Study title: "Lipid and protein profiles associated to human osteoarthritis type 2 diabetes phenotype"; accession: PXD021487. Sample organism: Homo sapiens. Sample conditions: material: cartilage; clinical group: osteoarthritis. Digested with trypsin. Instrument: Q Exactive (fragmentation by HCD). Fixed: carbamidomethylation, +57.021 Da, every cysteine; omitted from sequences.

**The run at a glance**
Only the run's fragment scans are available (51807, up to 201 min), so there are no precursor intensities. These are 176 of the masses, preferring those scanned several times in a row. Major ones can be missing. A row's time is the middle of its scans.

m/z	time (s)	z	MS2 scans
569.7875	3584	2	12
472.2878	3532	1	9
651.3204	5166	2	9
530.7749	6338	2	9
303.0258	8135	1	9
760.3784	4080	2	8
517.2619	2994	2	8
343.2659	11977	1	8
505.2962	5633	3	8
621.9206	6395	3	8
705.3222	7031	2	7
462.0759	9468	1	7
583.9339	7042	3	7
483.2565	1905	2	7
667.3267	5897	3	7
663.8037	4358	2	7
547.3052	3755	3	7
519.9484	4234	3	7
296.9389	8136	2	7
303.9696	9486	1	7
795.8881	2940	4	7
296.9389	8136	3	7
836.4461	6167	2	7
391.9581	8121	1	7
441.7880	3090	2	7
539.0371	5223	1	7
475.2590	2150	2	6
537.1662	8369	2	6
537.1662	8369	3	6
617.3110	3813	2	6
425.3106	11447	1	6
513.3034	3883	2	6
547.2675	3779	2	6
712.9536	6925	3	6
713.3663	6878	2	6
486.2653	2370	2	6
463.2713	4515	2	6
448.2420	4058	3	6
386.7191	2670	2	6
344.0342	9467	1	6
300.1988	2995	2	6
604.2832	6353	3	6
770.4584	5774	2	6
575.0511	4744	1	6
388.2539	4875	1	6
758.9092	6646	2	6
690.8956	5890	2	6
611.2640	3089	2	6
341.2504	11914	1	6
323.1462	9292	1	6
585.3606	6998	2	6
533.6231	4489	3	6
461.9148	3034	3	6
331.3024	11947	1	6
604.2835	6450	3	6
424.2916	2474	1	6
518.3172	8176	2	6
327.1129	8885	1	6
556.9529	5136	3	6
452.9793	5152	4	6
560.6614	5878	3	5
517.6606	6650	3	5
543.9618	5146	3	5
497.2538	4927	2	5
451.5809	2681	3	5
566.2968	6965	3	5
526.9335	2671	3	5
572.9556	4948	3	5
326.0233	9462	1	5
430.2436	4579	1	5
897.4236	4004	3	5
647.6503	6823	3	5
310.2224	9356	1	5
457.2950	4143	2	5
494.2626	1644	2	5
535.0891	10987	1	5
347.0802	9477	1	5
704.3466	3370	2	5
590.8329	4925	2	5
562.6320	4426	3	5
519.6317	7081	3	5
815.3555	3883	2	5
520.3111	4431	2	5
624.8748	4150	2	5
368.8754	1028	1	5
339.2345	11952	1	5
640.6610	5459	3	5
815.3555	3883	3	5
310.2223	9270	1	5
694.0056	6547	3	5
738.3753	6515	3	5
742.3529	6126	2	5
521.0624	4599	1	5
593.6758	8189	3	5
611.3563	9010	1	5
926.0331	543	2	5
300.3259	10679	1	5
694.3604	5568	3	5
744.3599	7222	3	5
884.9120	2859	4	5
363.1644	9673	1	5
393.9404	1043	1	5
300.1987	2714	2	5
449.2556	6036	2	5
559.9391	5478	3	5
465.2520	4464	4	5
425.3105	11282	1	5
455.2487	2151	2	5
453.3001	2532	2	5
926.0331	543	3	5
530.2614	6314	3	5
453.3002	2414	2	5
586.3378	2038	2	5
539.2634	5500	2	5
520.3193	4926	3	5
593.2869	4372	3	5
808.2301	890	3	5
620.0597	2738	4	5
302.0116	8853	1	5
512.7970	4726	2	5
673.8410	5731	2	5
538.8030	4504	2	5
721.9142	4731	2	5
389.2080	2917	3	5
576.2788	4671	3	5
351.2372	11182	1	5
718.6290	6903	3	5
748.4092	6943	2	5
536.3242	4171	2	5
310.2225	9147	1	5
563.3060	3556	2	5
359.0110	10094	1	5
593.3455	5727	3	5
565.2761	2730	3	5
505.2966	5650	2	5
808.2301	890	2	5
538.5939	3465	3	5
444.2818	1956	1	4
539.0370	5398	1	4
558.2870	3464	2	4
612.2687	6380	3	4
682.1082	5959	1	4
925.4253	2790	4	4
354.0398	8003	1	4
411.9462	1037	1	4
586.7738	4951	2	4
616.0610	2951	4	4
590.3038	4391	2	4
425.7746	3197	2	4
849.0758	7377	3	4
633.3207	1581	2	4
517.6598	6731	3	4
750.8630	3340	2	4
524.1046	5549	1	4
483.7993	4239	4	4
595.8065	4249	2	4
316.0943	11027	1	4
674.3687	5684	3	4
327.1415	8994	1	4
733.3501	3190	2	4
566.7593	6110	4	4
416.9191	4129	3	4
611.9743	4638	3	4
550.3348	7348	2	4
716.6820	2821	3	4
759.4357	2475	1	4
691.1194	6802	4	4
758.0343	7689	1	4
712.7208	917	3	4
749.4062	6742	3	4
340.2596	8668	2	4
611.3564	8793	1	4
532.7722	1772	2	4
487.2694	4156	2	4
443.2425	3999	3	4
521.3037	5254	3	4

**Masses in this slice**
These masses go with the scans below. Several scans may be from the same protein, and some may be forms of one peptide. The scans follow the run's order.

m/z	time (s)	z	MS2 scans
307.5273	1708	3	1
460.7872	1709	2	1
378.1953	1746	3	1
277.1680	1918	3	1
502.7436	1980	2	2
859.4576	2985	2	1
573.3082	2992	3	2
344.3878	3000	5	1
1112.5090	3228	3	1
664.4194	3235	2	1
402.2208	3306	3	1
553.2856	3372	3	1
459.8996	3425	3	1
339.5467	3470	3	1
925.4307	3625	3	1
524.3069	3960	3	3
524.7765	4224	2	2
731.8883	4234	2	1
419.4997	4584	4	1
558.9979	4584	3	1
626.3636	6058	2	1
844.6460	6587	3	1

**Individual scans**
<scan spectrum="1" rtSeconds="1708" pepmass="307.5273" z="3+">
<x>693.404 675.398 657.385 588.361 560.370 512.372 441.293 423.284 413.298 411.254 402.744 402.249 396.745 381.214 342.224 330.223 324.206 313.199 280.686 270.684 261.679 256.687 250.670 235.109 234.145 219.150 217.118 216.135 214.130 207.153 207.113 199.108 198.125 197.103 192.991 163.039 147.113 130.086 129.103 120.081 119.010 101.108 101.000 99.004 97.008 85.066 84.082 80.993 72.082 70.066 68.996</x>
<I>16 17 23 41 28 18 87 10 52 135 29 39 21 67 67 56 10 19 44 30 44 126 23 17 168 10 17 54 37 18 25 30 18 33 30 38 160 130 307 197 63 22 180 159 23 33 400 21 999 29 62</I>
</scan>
Ions assigned:
y1+ +K 147.11
y2+ +S 234.15
y3+ +F 381.21
y7++ 411.25
b3+ +VGR 313.20
b4+ +K 441.29
b5++ +V 270.68
y1-NH3+ 130.09
y2-H2O+ 216.14
y2-NH3+ 217.12
y7-H2O++ 402.25
y7-NH3++ 402.74
b4-H2O+ 423.28
b5-H2O++ 261.68
a2+ 129.10
a4+ 413.30
internal FS-CO 207.11
internal GR 214.13
internal FS 235.11
internal GRK 342.22
imm V 72.08
imm K-NH3 84.08
imm K 101.11
imm F 120.08
Best hit: VGRKVFSK
Conf.: 0.99
Protein: Fibromodulin (FMOD, Q06828)

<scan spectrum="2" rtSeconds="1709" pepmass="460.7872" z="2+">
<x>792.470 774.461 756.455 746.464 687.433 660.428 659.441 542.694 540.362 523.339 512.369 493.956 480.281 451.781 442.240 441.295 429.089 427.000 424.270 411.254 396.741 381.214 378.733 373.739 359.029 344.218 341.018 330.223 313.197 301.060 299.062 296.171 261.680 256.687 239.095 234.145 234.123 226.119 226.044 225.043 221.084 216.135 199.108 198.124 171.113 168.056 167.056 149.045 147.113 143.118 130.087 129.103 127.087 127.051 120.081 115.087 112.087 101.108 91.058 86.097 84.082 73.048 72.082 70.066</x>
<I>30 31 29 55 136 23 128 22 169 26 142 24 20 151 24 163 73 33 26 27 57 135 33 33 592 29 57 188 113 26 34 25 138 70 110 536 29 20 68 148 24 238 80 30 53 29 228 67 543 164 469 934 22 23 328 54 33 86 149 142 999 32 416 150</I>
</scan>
Same neutral mass as scan 1, in a different charge state and at about the same time. Shared peaks include that scan's b3+, b4+, y1+, y2+, y3+ and y7++.
Ions assigned:
y1+ +K 147.11
y2+ +S 234.15
y3+ +F 381.21
y4+ +V 480.28
y7++ +GRK 411.25
b3+ +VGR 313.20
b4+ +K 441.30
b5+ +V 540.36
b6+ +F 687.43
b6++ 344.22
b7+ +S 774.46
y1-NH3+ 130.09
y2-H2O+ 216.14
y6-H2O+ 746.46
y6-H2O++ 373.74
b3-NH3+ 296.17
b4-NH3+ 424.27
b5-NH3+ 523.34
b5-H2O++ 261.68
b7-H2O+ 756.46
b7-H2O++ 378.73
a2+ 129.10
a5+ 512.37
parent-H2O++ 451.78
imm V 72.08
imm K-NH3 84.08
imm K 101.11
imm R-NH3 112.09
imm F 120.08
Best hit: VGRKVFSK
Conf.: 0.99
Protein: Fibromodulin (FMOD, Q06828)

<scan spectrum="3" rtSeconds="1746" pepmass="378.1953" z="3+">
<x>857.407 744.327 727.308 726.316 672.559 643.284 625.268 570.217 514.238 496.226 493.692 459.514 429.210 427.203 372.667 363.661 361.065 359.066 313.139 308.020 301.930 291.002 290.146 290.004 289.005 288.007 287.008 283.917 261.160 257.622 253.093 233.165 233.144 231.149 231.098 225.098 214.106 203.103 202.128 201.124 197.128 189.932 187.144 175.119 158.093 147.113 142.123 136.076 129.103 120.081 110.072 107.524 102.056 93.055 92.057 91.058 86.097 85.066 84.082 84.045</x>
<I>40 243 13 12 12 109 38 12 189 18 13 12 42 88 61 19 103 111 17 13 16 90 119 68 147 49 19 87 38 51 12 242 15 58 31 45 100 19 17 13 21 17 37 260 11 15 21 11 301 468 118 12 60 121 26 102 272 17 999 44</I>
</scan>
Ions assigned:
y1+ +R 175.12
y2+ +D 290.15
y3+ +H 427.20
y3++ 214.11
y4+ +S 514.24
y4++ 257.62
y5+ +E 643.28
y6+ +T 744.33
y6++ 372.67
y7+ +L 857.41
y7++ 429.21
y1-NH3+ 158.09
y4-H2O+ 496.23
y5-H2O+ 625.27
y5-H2O++ 313.14
y6-H2O+ 726.32
y6-NH3+ 727.31
y6-H2O++ 363.66
internal TE-CO 203.10
internal SH 225.10
internal TE 231.10
internal FL-CO 233.17
internal HD 253.09
internal FL 261.16
imm E-H2O 84.05
imm K-NH3 84.08
imm L/I 86.10
imm E 102.06
imm H 110.07
imm F 120.08
Best hit: KFLTESHDR
Conf.: 0.99
Protein: Serine protease HTRA1 (HTRA1, Q92743)

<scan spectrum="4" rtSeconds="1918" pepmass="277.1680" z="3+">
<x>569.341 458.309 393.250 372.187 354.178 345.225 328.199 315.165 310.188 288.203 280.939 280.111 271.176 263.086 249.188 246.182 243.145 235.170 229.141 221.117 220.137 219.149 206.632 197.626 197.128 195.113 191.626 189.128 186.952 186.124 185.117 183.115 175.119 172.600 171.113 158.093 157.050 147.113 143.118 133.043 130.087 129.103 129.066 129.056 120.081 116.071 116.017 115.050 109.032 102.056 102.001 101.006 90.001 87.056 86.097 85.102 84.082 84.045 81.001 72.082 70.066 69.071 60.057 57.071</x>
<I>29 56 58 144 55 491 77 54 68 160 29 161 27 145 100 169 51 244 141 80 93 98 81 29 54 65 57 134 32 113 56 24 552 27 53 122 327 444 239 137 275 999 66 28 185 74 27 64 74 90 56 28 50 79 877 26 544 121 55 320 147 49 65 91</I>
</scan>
Ions assigned:
y1+ +R 175.12
y2+ +L 288.20
y3+ +G 345.23
y4+ +L 458.31
b2+ +GG 115.05
b3+ +K 243.15
b4+ +E 372.19
y1-NH3+ 158.09
y2-NH3+ 271.18
y3-NH3+ 328.20
y5-H2O+ 569.34
b4-H2O+ 354.18
a2+ 87.06
internal GKE 315.17
imm E-H2O 84.05
imm K-NH3 84.08
imm L/I 86.10
imm E 102.06
Best hit: GGKELGLR
Conf.: 0.99
Protein: Serine protease HTRA1 (HTRA1, Q92743)

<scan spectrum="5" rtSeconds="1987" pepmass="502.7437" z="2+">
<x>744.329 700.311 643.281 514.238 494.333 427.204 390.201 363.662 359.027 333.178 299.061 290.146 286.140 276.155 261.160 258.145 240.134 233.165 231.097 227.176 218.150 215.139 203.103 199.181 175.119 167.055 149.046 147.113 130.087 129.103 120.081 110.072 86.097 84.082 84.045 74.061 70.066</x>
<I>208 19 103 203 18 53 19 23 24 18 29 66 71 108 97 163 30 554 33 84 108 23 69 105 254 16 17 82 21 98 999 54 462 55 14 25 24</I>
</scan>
Against scan 3, the neutral mass is about 128.09 Da lighter. Shared peaks include that scan's y1+, y2+, y3+, y4+, y5+ and y6+.
Ions assigned:
y1+ +R 175.12
y2+ +D 290.15
y3+ +H 427.20
y4+ +S 514.24
y5+ +E 643.28
y6+ +T 744.33
b2+ +FL 261.16
y6-H2O++ 363.66
a2+ 233.17
internal TE-CO 203.10
internal LT 215.14
internal TE 231.10
imm T 74.06
imm E-H2O 84.05
imm L/I 86.10
imm H 110.07
imm F 120.08
Best hit: FLTESHDR
Conf.: 0.99
Protein: Serine protease HTRA1 (HTRA1, Q92743)

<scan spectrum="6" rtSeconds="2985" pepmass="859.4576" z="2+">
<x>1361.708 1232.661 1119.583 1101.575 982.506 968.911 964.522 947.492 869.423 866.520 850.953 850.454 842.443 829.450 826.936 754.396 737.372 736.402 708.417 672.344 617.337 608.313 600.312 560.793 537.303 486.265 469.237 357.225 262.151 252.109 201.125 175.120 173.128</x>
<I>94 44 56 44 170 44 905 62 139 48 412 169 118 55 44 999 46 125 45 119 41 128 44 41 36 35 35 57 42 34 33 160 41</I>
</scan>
Ions assigned:
y1+ +R 175.12
y2+ +S 262.15
y5+ +NQI 617.34
y6+ +H 754.40
y7+ +D 869.42
y8+ +L 982.51
y9+ +H 1119.58
y10+ +L 1232.66
y11+ +E 1361.71
b2+ +SL 201.13
b3+ +R 357.23
b4+ +E 486.27
b6+ +LH 736.40
b8+ +LD 964.52
b9+ +H 1101.58
b10++ +N 608.31
b11++ +Q 672.34
y5-NH3+ 600.31
y6-NH3+ 737.37
b4-NH3+ 469.24
b8-NH3+ 947.49
a2+ 173.13
a6+ 708.42
parent-H2O++ 850.45
parent-NH3++ 850.95
internal HN 252.11
Best hit: SLRELHLDHNQISR
Conf.: 0.99
Protein: Fibromodulin (FMOD, Q06828)

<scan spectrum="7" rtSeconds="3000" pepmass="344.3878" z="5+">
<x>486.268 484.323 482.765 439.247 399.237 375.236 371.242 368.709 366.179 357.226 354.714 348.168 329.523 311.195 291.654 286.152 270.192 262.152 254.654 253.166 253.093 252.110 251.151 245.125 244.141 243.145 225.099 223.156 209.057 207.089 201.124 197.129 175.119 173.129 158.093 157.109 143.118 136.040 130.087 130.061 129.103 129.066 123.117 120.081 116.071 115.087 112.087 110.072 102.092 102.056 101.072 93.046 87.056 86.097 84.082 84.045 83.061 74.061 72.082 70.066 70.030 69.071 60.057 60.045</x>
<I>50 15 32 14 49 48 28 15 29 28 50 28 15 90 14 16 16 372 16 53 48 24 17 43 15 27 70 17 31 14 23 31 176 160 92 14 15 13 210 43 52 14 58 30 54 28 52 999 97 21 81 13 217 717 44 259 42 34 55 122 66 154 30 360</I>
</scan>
The same neutral mass as scan 6, in a different charge state and at about the same time. The peaks in common include that scan's b2+, b3+, b4+, y1+ and y2+.
Ions assigned:
y1+ +R 175.12
y2+ +S 262.15
y3+ +I 375.24
b2+ +SL 201.12
b3+ +R 357.23
b4+ +E 486.27
b6++ +LH 368.71
b8++ +LD 482.77
y1-H2O+ 157.11
y1-NH3+ 158.09
y2-H2O+ 244.14
y2-NH3+ 245.13
y4-H2O++ 243.15
a1+ 60.05
a2+ 173.13
internal LH-CO 223.16
internal DH-CO 225.10
internal LH 251.15
internal HN 252.11
internal DH 253.09
internal LR 270.19
internal RE 286.15
internal HLD 366.18
internal LRE 399.24
imm E-H2O 84.05
imm L/I 86.10
imm N 87.06
imm Q 101.07
imm E 102.06
imm H 110.07
imm R-NH3 112.09
Best hit: SLRELHLDHNQISR
Conf.: 0.99
Protein: Fibromodulin (FMOD, Q06828)

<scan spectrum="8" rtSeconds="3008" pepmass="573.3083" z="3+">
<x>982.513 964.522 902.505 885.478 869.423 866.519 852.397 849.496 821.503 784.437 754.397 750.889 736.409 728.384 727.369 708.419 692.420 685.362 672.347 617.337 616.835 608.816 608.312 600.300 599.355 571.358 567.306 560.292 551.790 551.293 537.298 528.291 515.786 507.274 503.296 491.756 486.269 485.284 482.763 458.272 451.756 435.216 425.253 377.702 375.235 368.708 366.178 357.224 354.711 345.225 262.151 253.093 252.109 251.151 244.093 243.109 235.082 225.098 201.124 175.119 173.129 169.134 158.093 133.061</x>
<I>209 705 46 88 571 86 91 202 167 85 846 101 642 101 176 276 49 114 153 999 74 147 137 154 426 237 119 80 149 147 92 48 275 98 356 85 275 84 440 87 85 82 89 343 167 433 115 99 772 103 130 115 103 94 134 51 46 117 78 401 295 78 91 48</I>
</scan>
The same neutral mass as scan 7, in a different charge state and at about the same time. Recurring here: scan 7's b2+, b3+, b4+, b6++, b8++, y1+, y2+ and y3+.
Ions assigned:
y1+ +R 175.12
y2+ +S 262.15
y3+ +I 375.24
y4+ +Q 503.30
y5+ +N 617.34
y6+ +H 754.40
y6++ 377.70
y7+ +D 869.42
y7++ 435.22
y8+ +L 982.51
y8++ 491.76
y9++ +H 560.29
y10++ +L 616.84
b2+ +SL 201.12
b3+ +R 357.22
b4+ +E 486.27
b5+ +L 599.36
b6+ +H 736.41
b6++ 368.71
b7+ +L 849.50
b7++ 425.25
b8+ +D 964.52
b8++ 482.76
b9++ +H 551.29
b10++ +N 608.31
b11++ +Q 672.35
y1-NH3+ 158.09
y4-H2O+ 485.28
y7-NH3+ 852.40
y12-NH3++ 750.89
a2+ 173.13
a4+ 458.27
a5+ 571.36
a6+ 708.42
a7+ 821.50
parent-H2O+++ 567.31
internal DH-CO 225.10
internal NQ 243.11
internal LH 251.15
internal HN 252.11
internal DH 253.09
internal HLD 366.18
b9++ M+1 551.79
b10++ M+1 608.82
Best hit: SLRELHLDHNQISR
Conf.: 0.99
Protein: Fibromodulin (FMOD, Q06828)

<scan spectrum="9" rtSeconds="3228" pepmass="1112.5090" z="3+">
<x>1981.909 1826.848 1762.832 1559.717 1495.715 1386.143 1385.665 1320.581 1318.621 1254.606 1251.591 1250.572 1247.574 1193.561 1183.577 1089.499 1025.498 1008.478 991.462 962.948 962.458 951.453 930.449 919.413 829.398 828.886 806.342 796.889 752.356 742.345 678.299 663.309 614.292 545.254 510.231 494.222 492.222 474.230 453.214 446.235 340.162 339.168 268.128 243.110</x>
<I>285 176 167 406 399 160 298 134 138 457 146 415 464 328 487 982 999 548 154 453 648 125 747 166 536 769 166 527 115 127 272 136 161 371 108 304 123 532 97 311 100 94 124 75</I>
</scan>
Ions assigned: no assignments
Best hit: no peptide assigned

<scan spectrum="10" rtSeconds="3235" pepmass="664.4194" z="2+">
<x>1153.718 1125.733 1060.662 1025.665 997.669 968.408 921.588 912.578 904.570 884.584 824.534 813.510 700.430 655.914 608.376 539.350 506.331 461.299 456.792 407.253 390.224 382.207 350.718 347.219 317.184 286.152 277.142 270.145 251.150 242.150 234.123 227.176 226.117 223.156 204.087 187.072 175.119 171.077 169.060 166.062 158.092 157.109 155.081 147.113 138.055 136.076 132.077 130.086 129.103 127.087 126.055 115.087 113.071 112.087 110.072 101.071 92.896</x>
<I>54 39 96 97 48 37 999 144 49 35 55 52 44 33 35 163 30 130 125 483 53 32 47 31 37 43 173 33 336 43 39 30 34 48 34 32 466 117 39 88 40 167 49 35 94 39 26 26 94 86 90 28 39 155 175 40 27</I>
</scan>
Ions assigned:
y1+ +R 175.12
y7+ 824.53
y8+ +P 921.59
y8++ 461.30
y9++ +R 539.35
b2+ +LH 251.15
b3+ +R 407.25
b6+ +PPV 700.43
b6++ 350.72
b7+ +I 813.51
b8+ +V 912.58
b8++ 456.79
b9+ +L 1025.67
b10+ +Q 1153.72
y1-H2O+ 157.11
y1-NH3+ 158.09
y2-NH3+ 286.15
y8-NH3+ 904.57
y9-NH3+ 1060.66
b3-NH3+ 390.22
a2+ 223.16
a8+ 884.58
a9+ 997.67
a10+ 1125.73
parent-NH3++ 655.91
internal LQ 242.15
internal PPVIV 506.33
imm Q 101.07
imm H 110.07
imm R-NH3 112.09
Best hit: LHRPPVIVLQR
Conf.: 0.99
Protein: Serine protease HTRA1 (HTRA1, Q92743)

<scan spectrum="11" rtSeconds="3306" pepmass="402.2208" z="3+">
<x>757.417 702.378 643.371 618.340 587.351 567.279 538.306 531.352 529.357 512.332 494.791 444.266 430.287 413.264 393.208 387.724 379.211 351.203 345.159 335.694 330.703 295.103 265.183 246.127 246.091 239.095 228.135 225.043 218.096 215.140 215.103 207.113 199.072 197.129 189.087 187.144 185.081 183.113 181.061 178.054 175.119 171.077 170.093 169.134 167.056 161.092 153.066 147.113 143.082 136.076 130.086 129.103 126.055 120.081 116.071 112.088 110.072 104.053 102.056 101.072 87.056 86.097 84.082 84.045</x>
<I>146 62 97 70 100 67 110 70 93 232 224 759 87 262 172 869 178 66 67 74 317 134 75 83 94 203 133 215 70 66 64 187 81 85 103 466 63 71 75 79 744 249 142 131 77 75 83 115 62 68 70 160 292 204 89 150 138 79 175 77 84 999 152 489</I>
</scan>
Ions assigned:
y1+ +R 175.12
y3+ +VR 430.29
y4+ +V 529.36
y4++ 265.18
y5++ +M 330.70
y6++ +N 387.72
y7++ +L 444.27
y8++ +T 494.79
y9++ +S 538.31
y3-NH3+ 413.26
y4-NH3+ 512.33
y5-NH3+ 643.37
y6-NH3+ 757.42
y6-NH3++ 379.21
b2-H2O+ 199.07
a1+ 102.06
a2+ 189.09
internal TL-CO 187.14
internal TL-H2O 197.13
internal TL 215.14
internal NM-CO 218.10
internal LN 228.14
internal NM 246.09
internal NMV 345.16
imm E-H2O 84.05
imm L/I 86.10
imm N 87.06
imm M 104.05
imm R-NH3 112.09
Best hit: ESTLNMVVRR
Conf.: 0.99
Protein: Serine protease HTRA1 (HTRA1, Q92743)

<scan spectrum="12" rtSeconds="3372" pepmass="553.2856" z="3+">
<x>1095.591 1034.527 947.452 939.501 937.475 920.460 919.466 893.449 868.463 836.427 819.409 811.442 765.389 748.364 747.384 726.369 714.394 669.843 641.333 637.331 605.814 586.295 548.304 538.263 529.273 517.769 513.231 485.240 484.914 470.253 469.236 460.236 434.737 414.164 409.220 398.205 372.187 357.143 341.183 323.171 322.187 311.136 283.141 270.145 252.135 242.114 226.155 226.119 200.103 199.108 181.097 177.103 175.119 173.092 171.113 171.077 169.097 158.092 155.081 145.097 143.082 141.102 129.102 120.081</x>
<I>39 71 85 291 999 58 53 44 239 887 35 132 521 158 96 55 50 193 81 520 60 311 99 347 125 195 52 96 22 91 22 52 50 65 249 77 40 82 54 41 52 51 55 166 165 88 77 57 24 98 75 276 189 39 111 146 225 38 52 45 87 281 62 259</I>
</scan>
Ions assigned: no assignments
Best hit: unassigned

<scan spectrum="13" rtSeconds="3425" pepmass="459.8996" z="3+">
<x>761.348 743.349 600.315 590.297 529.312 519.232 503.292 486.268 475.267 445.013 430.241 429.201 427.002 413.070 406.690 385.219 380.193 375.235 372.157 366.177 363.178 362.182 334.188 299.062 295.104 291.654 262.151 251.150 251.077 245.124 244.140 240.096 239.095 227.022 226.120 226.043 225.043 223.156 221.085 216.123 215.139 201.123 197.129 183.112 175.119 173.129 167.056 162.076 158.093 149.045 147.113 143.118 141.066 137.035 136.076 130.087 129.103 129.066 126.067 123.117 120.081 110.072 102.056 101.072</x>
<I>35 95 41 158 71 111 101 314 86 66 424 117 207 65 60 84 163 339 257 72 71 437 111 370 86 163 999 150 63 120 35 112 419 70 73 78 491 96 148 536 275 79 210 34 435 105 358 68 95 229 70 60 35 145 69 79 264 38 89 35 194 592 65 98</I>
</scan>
Against scan 7, the neutral mass is about 340.23 Da lighter. Shared peaks include scan 7's y1+, y2+ and y3+.
Ions assigned:
y1+ +R 175.12
y2+ +S 262.15
y3+ +I 375.24
y4+ +Q 503.29
b3+ +ELH 380.19
y1-NH3+ 158.09
y2-H2O+ 244.14
y2-NH3+ 245.12
y4-NH3+ 486.27
y5-NH3+ 600.32
b3-H2O+ 362.18
b4-H2O+ 475.27
b5-H2O+ 590.30
b6-H2O+ 743.35
b7-H2O++ 429.20
a1+ 102.06
a2+ 215.14
internal IS-CO 173.13
internal IS-H2O 183.11
internal IS 201.12
internal LH-CO 223.16
internal LH 251.15
internal HLD 366.18
internal HLDH[+15.9949] 519.23
imm Q 101.07
imm H 110.07
Best hit: ELHLDH[+15.9949]NQISR
Conf.: 0.75
Protein: Fibromodulin (FMOD, Q06828), if the peptide is right

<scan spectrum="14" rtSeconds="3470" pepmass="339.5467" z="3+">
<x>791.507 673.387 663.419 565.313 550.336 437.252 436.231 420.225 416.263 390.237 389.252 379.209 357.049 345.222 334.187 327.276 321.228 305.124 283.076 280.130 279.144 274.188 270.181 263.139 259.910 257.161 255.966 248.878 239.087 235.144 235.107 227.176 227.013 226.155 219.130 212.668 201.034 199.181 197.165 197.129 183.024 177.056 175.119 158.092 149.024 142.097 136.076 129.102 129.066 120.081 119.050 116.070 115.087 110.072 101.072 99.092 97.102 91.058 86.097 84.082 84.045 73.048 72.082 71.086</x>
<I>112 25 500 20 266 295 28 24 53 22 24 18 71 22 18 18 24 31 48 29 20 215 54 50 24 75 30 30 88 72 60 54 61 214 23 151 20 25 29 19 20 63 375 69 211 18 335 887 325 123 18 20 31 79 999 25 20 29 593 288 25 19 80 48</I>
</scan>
Ions assigned:
y1+ +R 175.12
y2+ +V 274.19
y3+ +Y 437.25
y3++ 219.13
y4+ +L 550.34
y5+ +L 663.42
b2+ +GA 129.07
y1-NH3+ 158.09
y2-NH3+ 257.16
y3-NH3+ 420.23
a2+ 101.07
internal LL-CO 199.18
internal PK 226.16
internal LL 227.18
internal YV-CO 235.14
internal YV 263.14
internal LLY 390.24
imm V 72.08
imm K-NH3 84.08
imm L/I 86.10
imm Y 136.08
Best hit: GAPKLLYVR
Conf.: 0.99
Protein: Fibromodulin (FMOD, Q06828)

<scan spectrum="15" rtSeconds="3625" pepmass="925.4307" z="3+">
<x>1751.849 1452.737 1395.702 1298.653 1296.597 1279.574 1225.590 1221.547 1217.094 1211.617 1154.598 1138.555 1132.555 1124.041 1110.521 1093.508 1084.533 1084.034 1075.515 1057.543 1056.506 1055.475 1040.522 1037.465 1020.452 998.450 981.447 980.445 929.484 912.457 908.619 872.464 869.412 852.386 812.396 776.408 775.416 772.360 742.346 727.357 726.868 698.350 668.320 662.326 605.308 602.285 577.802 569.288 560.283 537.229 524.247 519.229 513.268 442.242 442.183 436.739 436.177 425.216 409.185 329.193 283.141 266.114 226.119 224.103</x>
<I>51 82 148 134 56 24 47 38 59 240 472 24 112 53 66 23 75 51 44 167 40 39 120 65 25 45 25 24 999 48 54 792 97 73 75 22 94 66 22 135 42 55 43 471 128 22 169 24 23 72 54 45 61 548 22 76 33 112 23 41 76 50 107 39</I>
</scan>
Ions assigned: no assignments
Best hit: not identified

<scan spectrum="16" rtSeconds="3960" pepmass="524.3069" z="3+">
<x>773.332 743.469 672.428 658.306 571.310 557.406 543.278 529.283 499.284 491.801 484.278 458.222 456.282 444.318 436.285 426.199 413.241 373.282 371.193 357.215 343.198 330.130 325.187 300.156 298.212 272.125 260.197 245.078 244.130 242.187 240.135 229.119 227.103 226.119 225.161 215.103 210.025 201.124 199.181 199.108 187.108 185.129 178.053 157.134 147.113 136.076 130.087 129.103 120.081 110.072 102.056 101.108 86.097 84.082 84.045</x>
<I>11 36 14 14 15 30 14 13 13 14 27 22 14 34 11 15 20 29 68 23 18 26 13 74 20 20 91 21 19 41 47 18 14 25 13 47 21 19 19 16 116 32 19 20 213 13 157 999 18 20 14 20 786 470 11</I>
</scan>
Ions assigned:
y1+ +K 147.11
y2+ +I 260.20
y3+ +L 373.28
y4+ +A 444.32
y5+ +I 557.41
y6+ +D 672.43
y7+ +A 743.47
y8++ +K 436.29
b2+ +IK 242.19
b3+ +D 357.22
b4+ +V 456.28
b5+ +D 571.31
y1-H2O+ 129.10
y1-NH3+ 130.09
y9-H2O++ 491.80
b2-NH3+ 225.16
internal IAL 298.21
internal ADI 300.16
internal DVD 330.13
internal KDV 343.20
internal ADIA 371.19
internal DIAL 413.24
internal KDVD 458.22
imm E-H2O 84.05
imm K-NH3 84.08
imm L/I 86.10
imm K 101.11
imm E 102.06
Best hit: IKDVDEKADIALIK
Conf.: 0.99
Protein: Serine protease HTRA1 (HTRA1, Q92743)

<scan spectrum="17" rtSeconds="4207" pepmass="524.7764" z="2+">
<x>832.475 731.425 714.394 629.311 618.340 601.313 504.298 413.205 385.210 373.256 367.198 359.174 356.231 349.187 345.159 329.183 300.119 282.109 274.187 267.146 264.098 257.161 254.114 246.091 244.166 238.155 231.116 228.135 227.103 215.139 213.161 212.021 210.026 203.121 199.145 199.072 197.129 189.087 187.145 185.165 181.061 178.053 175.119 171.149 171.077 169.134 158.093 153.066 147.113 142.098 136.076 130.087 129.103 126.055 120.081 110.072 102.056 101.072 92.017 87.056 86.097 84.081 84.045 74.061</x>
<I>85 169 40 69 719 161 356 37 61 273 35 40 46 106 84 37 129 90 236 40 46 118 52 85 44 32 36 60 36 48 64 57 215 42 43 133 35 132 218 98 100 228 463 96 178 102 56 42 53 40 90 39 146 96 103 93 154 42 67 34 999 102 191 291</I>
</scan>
Relative to scan 11, this peptide measures about 156.10 Da lighter. Shared peaks include that scan's y1+. Shifted by that mass: scan 11's y3+ to 274.19 (y2+ here), y4+ to 373.26 (y3+ here).
Ions assigned:
y1+ +R 175.12
y2+ +V 274.19
y3+ +V 373.26
y4+ +M 504.30
y5+ +N 618.34
y6+ +L 731.43
y7+ +T 832.48
y1-NH3+ 158.09
y2-NH3+ 257.16
y3-NH3+ 356.23
y5-NH3+ 601.31
y6-NH3+ 714.39
b2-H2O+ 199.07
b3-H2O+ 300.12
b4-H2O+ 413.21
a1+ 102.06
a2+ 189.09
internal VV-CO 171.15
internal TL-CO 187.15
internal TL-H2O 197.13
internal VV 199.15
internal MV-CO 203.12
internal TL 215.14
internal LN 228.14
internal MV 231.12
internal NM 246.09
internal TLN 329.18
internal NMV 345.16
internal LNM 359.17
imm T 74.06
imm E-H2O 84.05
imm L/I 86.10
imm N 87.06
Best hit: ESTLNMVVR
Conf.: 0.99
Protein: Serine protease HTRA1 (HTRA1, Q92743)

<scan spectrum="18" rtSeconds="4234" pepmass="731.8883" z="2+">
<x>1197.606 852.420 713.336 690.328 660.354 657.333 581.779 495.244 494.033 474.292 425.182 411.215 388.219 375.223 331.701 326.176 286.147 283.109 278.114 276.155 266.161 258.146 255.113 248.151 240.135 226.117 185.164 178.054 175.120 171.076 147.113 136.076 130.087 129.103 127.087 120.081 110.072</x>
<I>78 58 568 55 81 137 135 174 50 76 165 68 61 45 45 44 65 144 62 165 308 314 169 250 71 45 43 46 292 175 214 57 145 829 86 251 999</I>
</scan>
Ions assigned:
y1+ +K 147.11
y2+ +E 276.16
y3+ +V 375.22
y4+ +V 474.29
y6+ +AD 660.35
y10+ 1197.61
b2+ +HK 266.16
b5+ +YNF 690.33
b8++ +IAD 495.24
y1-H2O+ 129.10
y1-NH3+ 130.09
y2-H2O+ 258.15
b2-H2O+ 248.15
b3-H2O+ 411.22
internal YN 278.11
internal YNF 425.18
imm H 110.07
imm F 120.08
imm Y 136.08
Best hit: HKYNFIADVVEK
Conf.: 0.99
Protein: Serine protease HTRA1 (HTRA1, Q92743)

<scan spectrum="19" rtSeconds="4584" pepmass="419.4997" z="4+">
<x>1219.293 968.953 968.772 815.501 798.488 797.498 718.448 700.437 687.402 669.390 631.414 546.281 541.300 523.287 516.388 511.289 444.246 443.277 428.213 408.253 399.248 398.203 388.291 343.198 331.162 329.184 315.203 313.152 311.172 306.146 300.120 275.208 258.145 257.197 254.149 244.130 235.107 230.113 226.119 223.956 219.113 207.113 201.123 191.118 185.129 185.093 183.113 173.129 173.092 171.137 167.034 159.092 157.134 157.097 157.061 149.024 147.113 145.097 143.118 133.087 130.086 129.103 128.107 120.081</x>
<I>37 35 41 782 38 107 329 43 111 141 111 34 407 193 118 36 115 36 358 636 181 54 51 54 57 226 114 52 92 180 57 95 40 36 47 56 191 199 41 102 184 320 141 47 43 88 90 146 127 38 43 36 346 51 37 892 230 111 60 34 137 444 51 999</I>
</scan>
Ions assigned:
y1+ +K 147.11
y2+ +K 275.21
y3+ +I 388.29
y4+ +K 516.39
y5+ +D 631.41
y6+ +S 718.45
y7+ +P 815.50
y7++ 408.25
b2+ +VT 201.12
b4+ +AG 329.18
y1-H2O+ 129.10
y1-NH3+ 130.09
y2-H2O+ 257.20
y6-H2O+ 700.44
y7-H2O++ 399.25
b2-H2O+ 183.11
b3-H2O+ 254.15
b4-H2O+ 311.17
b6-H2O+ 511.29
a2+ 173.13
internal TA-CO 145.10
internal PS-CO 157.10
internal AI-CO 157.13
internal TA 173.09
internal PS 185.09
internal AI 185.13
internal FA-CO 191.12
internal SF-CO 207.11
internal FA 219.11
internal TAG 230.11
internal SF 235.11
internal DK 244.13
internal GIS 258.15
internal PSD 300.12
internal SFA 306.15
internal SDK-H2O 313.15
internal SDK 331.16
internal TAGI 343.20
internal PSDK 428.21
internal SDKI 444.25
internal PSDKI 541.30
internal PSDKIK 669.39
imm F 120.08
Best hit: VTAGISFAIPSDKIKK
Conf.: 0.99
Protein: Serine protease HTRA1 (HTRA1, Q92743)

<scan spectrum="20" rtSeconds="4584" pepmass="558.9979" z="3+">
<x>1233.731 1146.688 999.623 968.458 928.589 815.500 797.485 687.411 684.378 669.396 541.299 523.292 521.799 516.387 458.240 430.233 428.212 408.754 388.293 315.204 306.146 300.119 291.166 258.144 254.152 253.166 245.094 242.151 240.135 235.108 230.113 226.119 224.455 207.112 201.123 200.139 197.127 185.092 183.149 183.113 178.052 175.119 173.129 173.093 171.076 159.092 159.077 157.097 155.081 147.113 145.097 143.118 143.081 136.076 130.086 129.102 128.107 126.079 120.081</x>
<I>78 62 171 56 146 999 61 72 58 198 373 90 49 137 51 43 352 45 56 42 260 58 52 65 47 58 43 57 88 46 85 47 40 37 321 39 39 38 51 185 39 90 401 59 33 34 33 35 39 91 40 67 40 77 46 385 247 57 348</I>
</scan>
The same neutral mass as scan 19, at another charge and at about the same time. Shared peaks include scan 19's b2+, y1+, y3+, y4+ and y7+.
Ions assigned:
y1+ +K 147.11
y3+ +IK 388.29
y4+ +K 516.39
y7+ +PSD 815.50
y8+ +I 928.59
y9+ +A 999.62
y10+ +F 1146.69
y11+ +S 1233.73
b2+ +VT 201.12
y1-H2O+ 129.10
y1-NH3+ 130.09
y7-H2O+ 797.49
b2-H2O+ 183.11
b3-H2O+ 254.15
a2+ 173.13
internal TA-CO 145.10
internal TA-H2O 155.08
internal PS-CO 157.10
internal TA 173.09
internal PS 185.09
internal SF-CO 207.11
internal TAG 230.11
internal SF 235.11
internal GIS-H2O 240.14
internal AGI 242.15
internal GIS 258.14
internal PSD 300.12
internal SFA 306.15
internal PSDK 428.21
internal PSDKI 541.30
internal PSDKIK 669.40
imm F 120.08
Best hit: VTAGISFAIPSDKIKK
Conf.: 0.99
Protein: Serine protease HTRA1 (HTRA1, Q92743)

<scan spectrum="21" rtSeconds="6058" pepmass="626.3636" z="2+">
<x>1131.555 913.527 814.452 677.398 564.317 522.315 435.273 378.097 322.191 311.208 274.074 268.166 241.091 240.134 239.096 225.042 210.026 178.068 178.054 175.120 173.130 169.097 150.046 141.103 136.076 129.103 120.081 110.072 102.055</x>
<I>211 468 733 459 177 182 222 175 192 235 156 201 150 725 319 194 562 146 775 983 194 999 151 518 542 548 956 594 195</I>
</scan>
Ions assigned:
y1+ +R 175.12
y2+ +F 322.19
y3+ +L 435.27
y4+ +E 564.32
y5+ +I 677.40
y6+ +H 814.45
y7+ +V 913.53
b2+ +AP 169.10
b3+ +A 240.13
a2+ 141.10
internal PAV 268.17
imm E 102.06
imm H 110.07
imm F 120.08
Best hit: APAVVHIELFR
Conf.: 0.99
Protein: Serine protease HTRA1 (HTRA1, Q92743)

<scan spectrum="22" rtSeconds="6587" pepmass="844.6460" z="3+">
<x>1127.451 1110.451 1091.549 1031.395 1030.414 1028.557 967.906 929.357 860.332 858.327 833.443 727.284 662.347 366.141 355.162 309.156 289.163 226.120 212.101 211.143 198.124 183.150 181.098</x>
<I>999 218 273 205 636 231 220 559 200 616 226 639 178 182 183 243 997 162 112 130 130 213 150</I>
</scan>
Ions assigned:
y2+ +NR 289.16
y5+ +YCD 727.28
y6+ +M 858.33
y7+ +A 929.36
y8+ +T 1030.41
y9+ +P 1127.45
y9-NH3+ 1110.45
internal PQ-CO 198.12
internal PQ 226.12
internal PPN 309.16
internal PQE 355.16
Best hit: CPQECDCPPNFPTAMYCDNR
Conf.: 0.90
Protein: Fibromodulin (FMOD, Q06828)

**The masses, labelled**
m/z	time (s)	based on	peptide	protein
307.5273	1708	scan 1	VGRKVFSK	FMOD
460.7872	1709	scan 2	VGRKVFSK	FMOD
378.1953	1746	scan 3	KFLTESHDR	HTRA1
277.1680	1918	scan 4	GGKELGLR	HTRA1
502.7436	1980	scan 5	FLTESHDR	HTRA1
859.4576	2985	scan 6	SLRELHLDHNQISR	FMOD
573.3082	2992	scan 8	SLRELHLDHNQISR	FMOD
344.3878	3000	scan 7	SLRELHLDHNQISR	FMOD
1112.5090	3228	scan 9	unknown	-
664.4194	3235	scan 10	LHRPPVIVLQR	HTRA1
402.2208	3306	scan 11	ESTLNMVVRR	HTRA1
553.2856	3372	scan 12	unknown	-
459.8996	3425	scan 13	ELHLDH[+15.9949]NQISR (uncertain)	FMOD, if the peptide is right
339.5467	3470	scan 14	GAPKLLYVR	FMOD
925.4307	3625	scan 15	unknown	-
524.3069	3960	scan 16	IKDVDEKADIALIK	HTRA1
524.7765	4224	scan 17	ESTLNMVVR	HTRA1
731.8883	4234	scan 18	HKYNFIADVVEK	HTRA1
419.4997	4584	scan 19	VTAGISFAIPSDKIKK	HTRA1
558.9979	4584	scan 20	VTAGISFAIPSDKIKK	HTRA1
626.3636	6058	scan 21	APAVVHIELFR	HTRA1
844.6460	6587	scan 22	CPQECDCPPNFPTAMYCDNR	FMOD

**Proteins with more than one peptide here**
- Scans 1, 2, 6, 7, 8, 14 and 22: 4 peptides of Fibromodulin (FMOD, Q06828). These scans cover residues 76-95, 146-153, 177-190 and 266-274 of its 376 residues. Scan 13 may belong here too.
- Scans 3, 4, 5, 10, 11, 16, 17, 18, 19, 20 and 21: 10 peptides of Serine protease HTRA1 (HTRA1, Q92743). These scans cover residues 142-152, 167-178, 180-190, 242-255, 303-310, 347-370 and 455-464 of its 480 residues.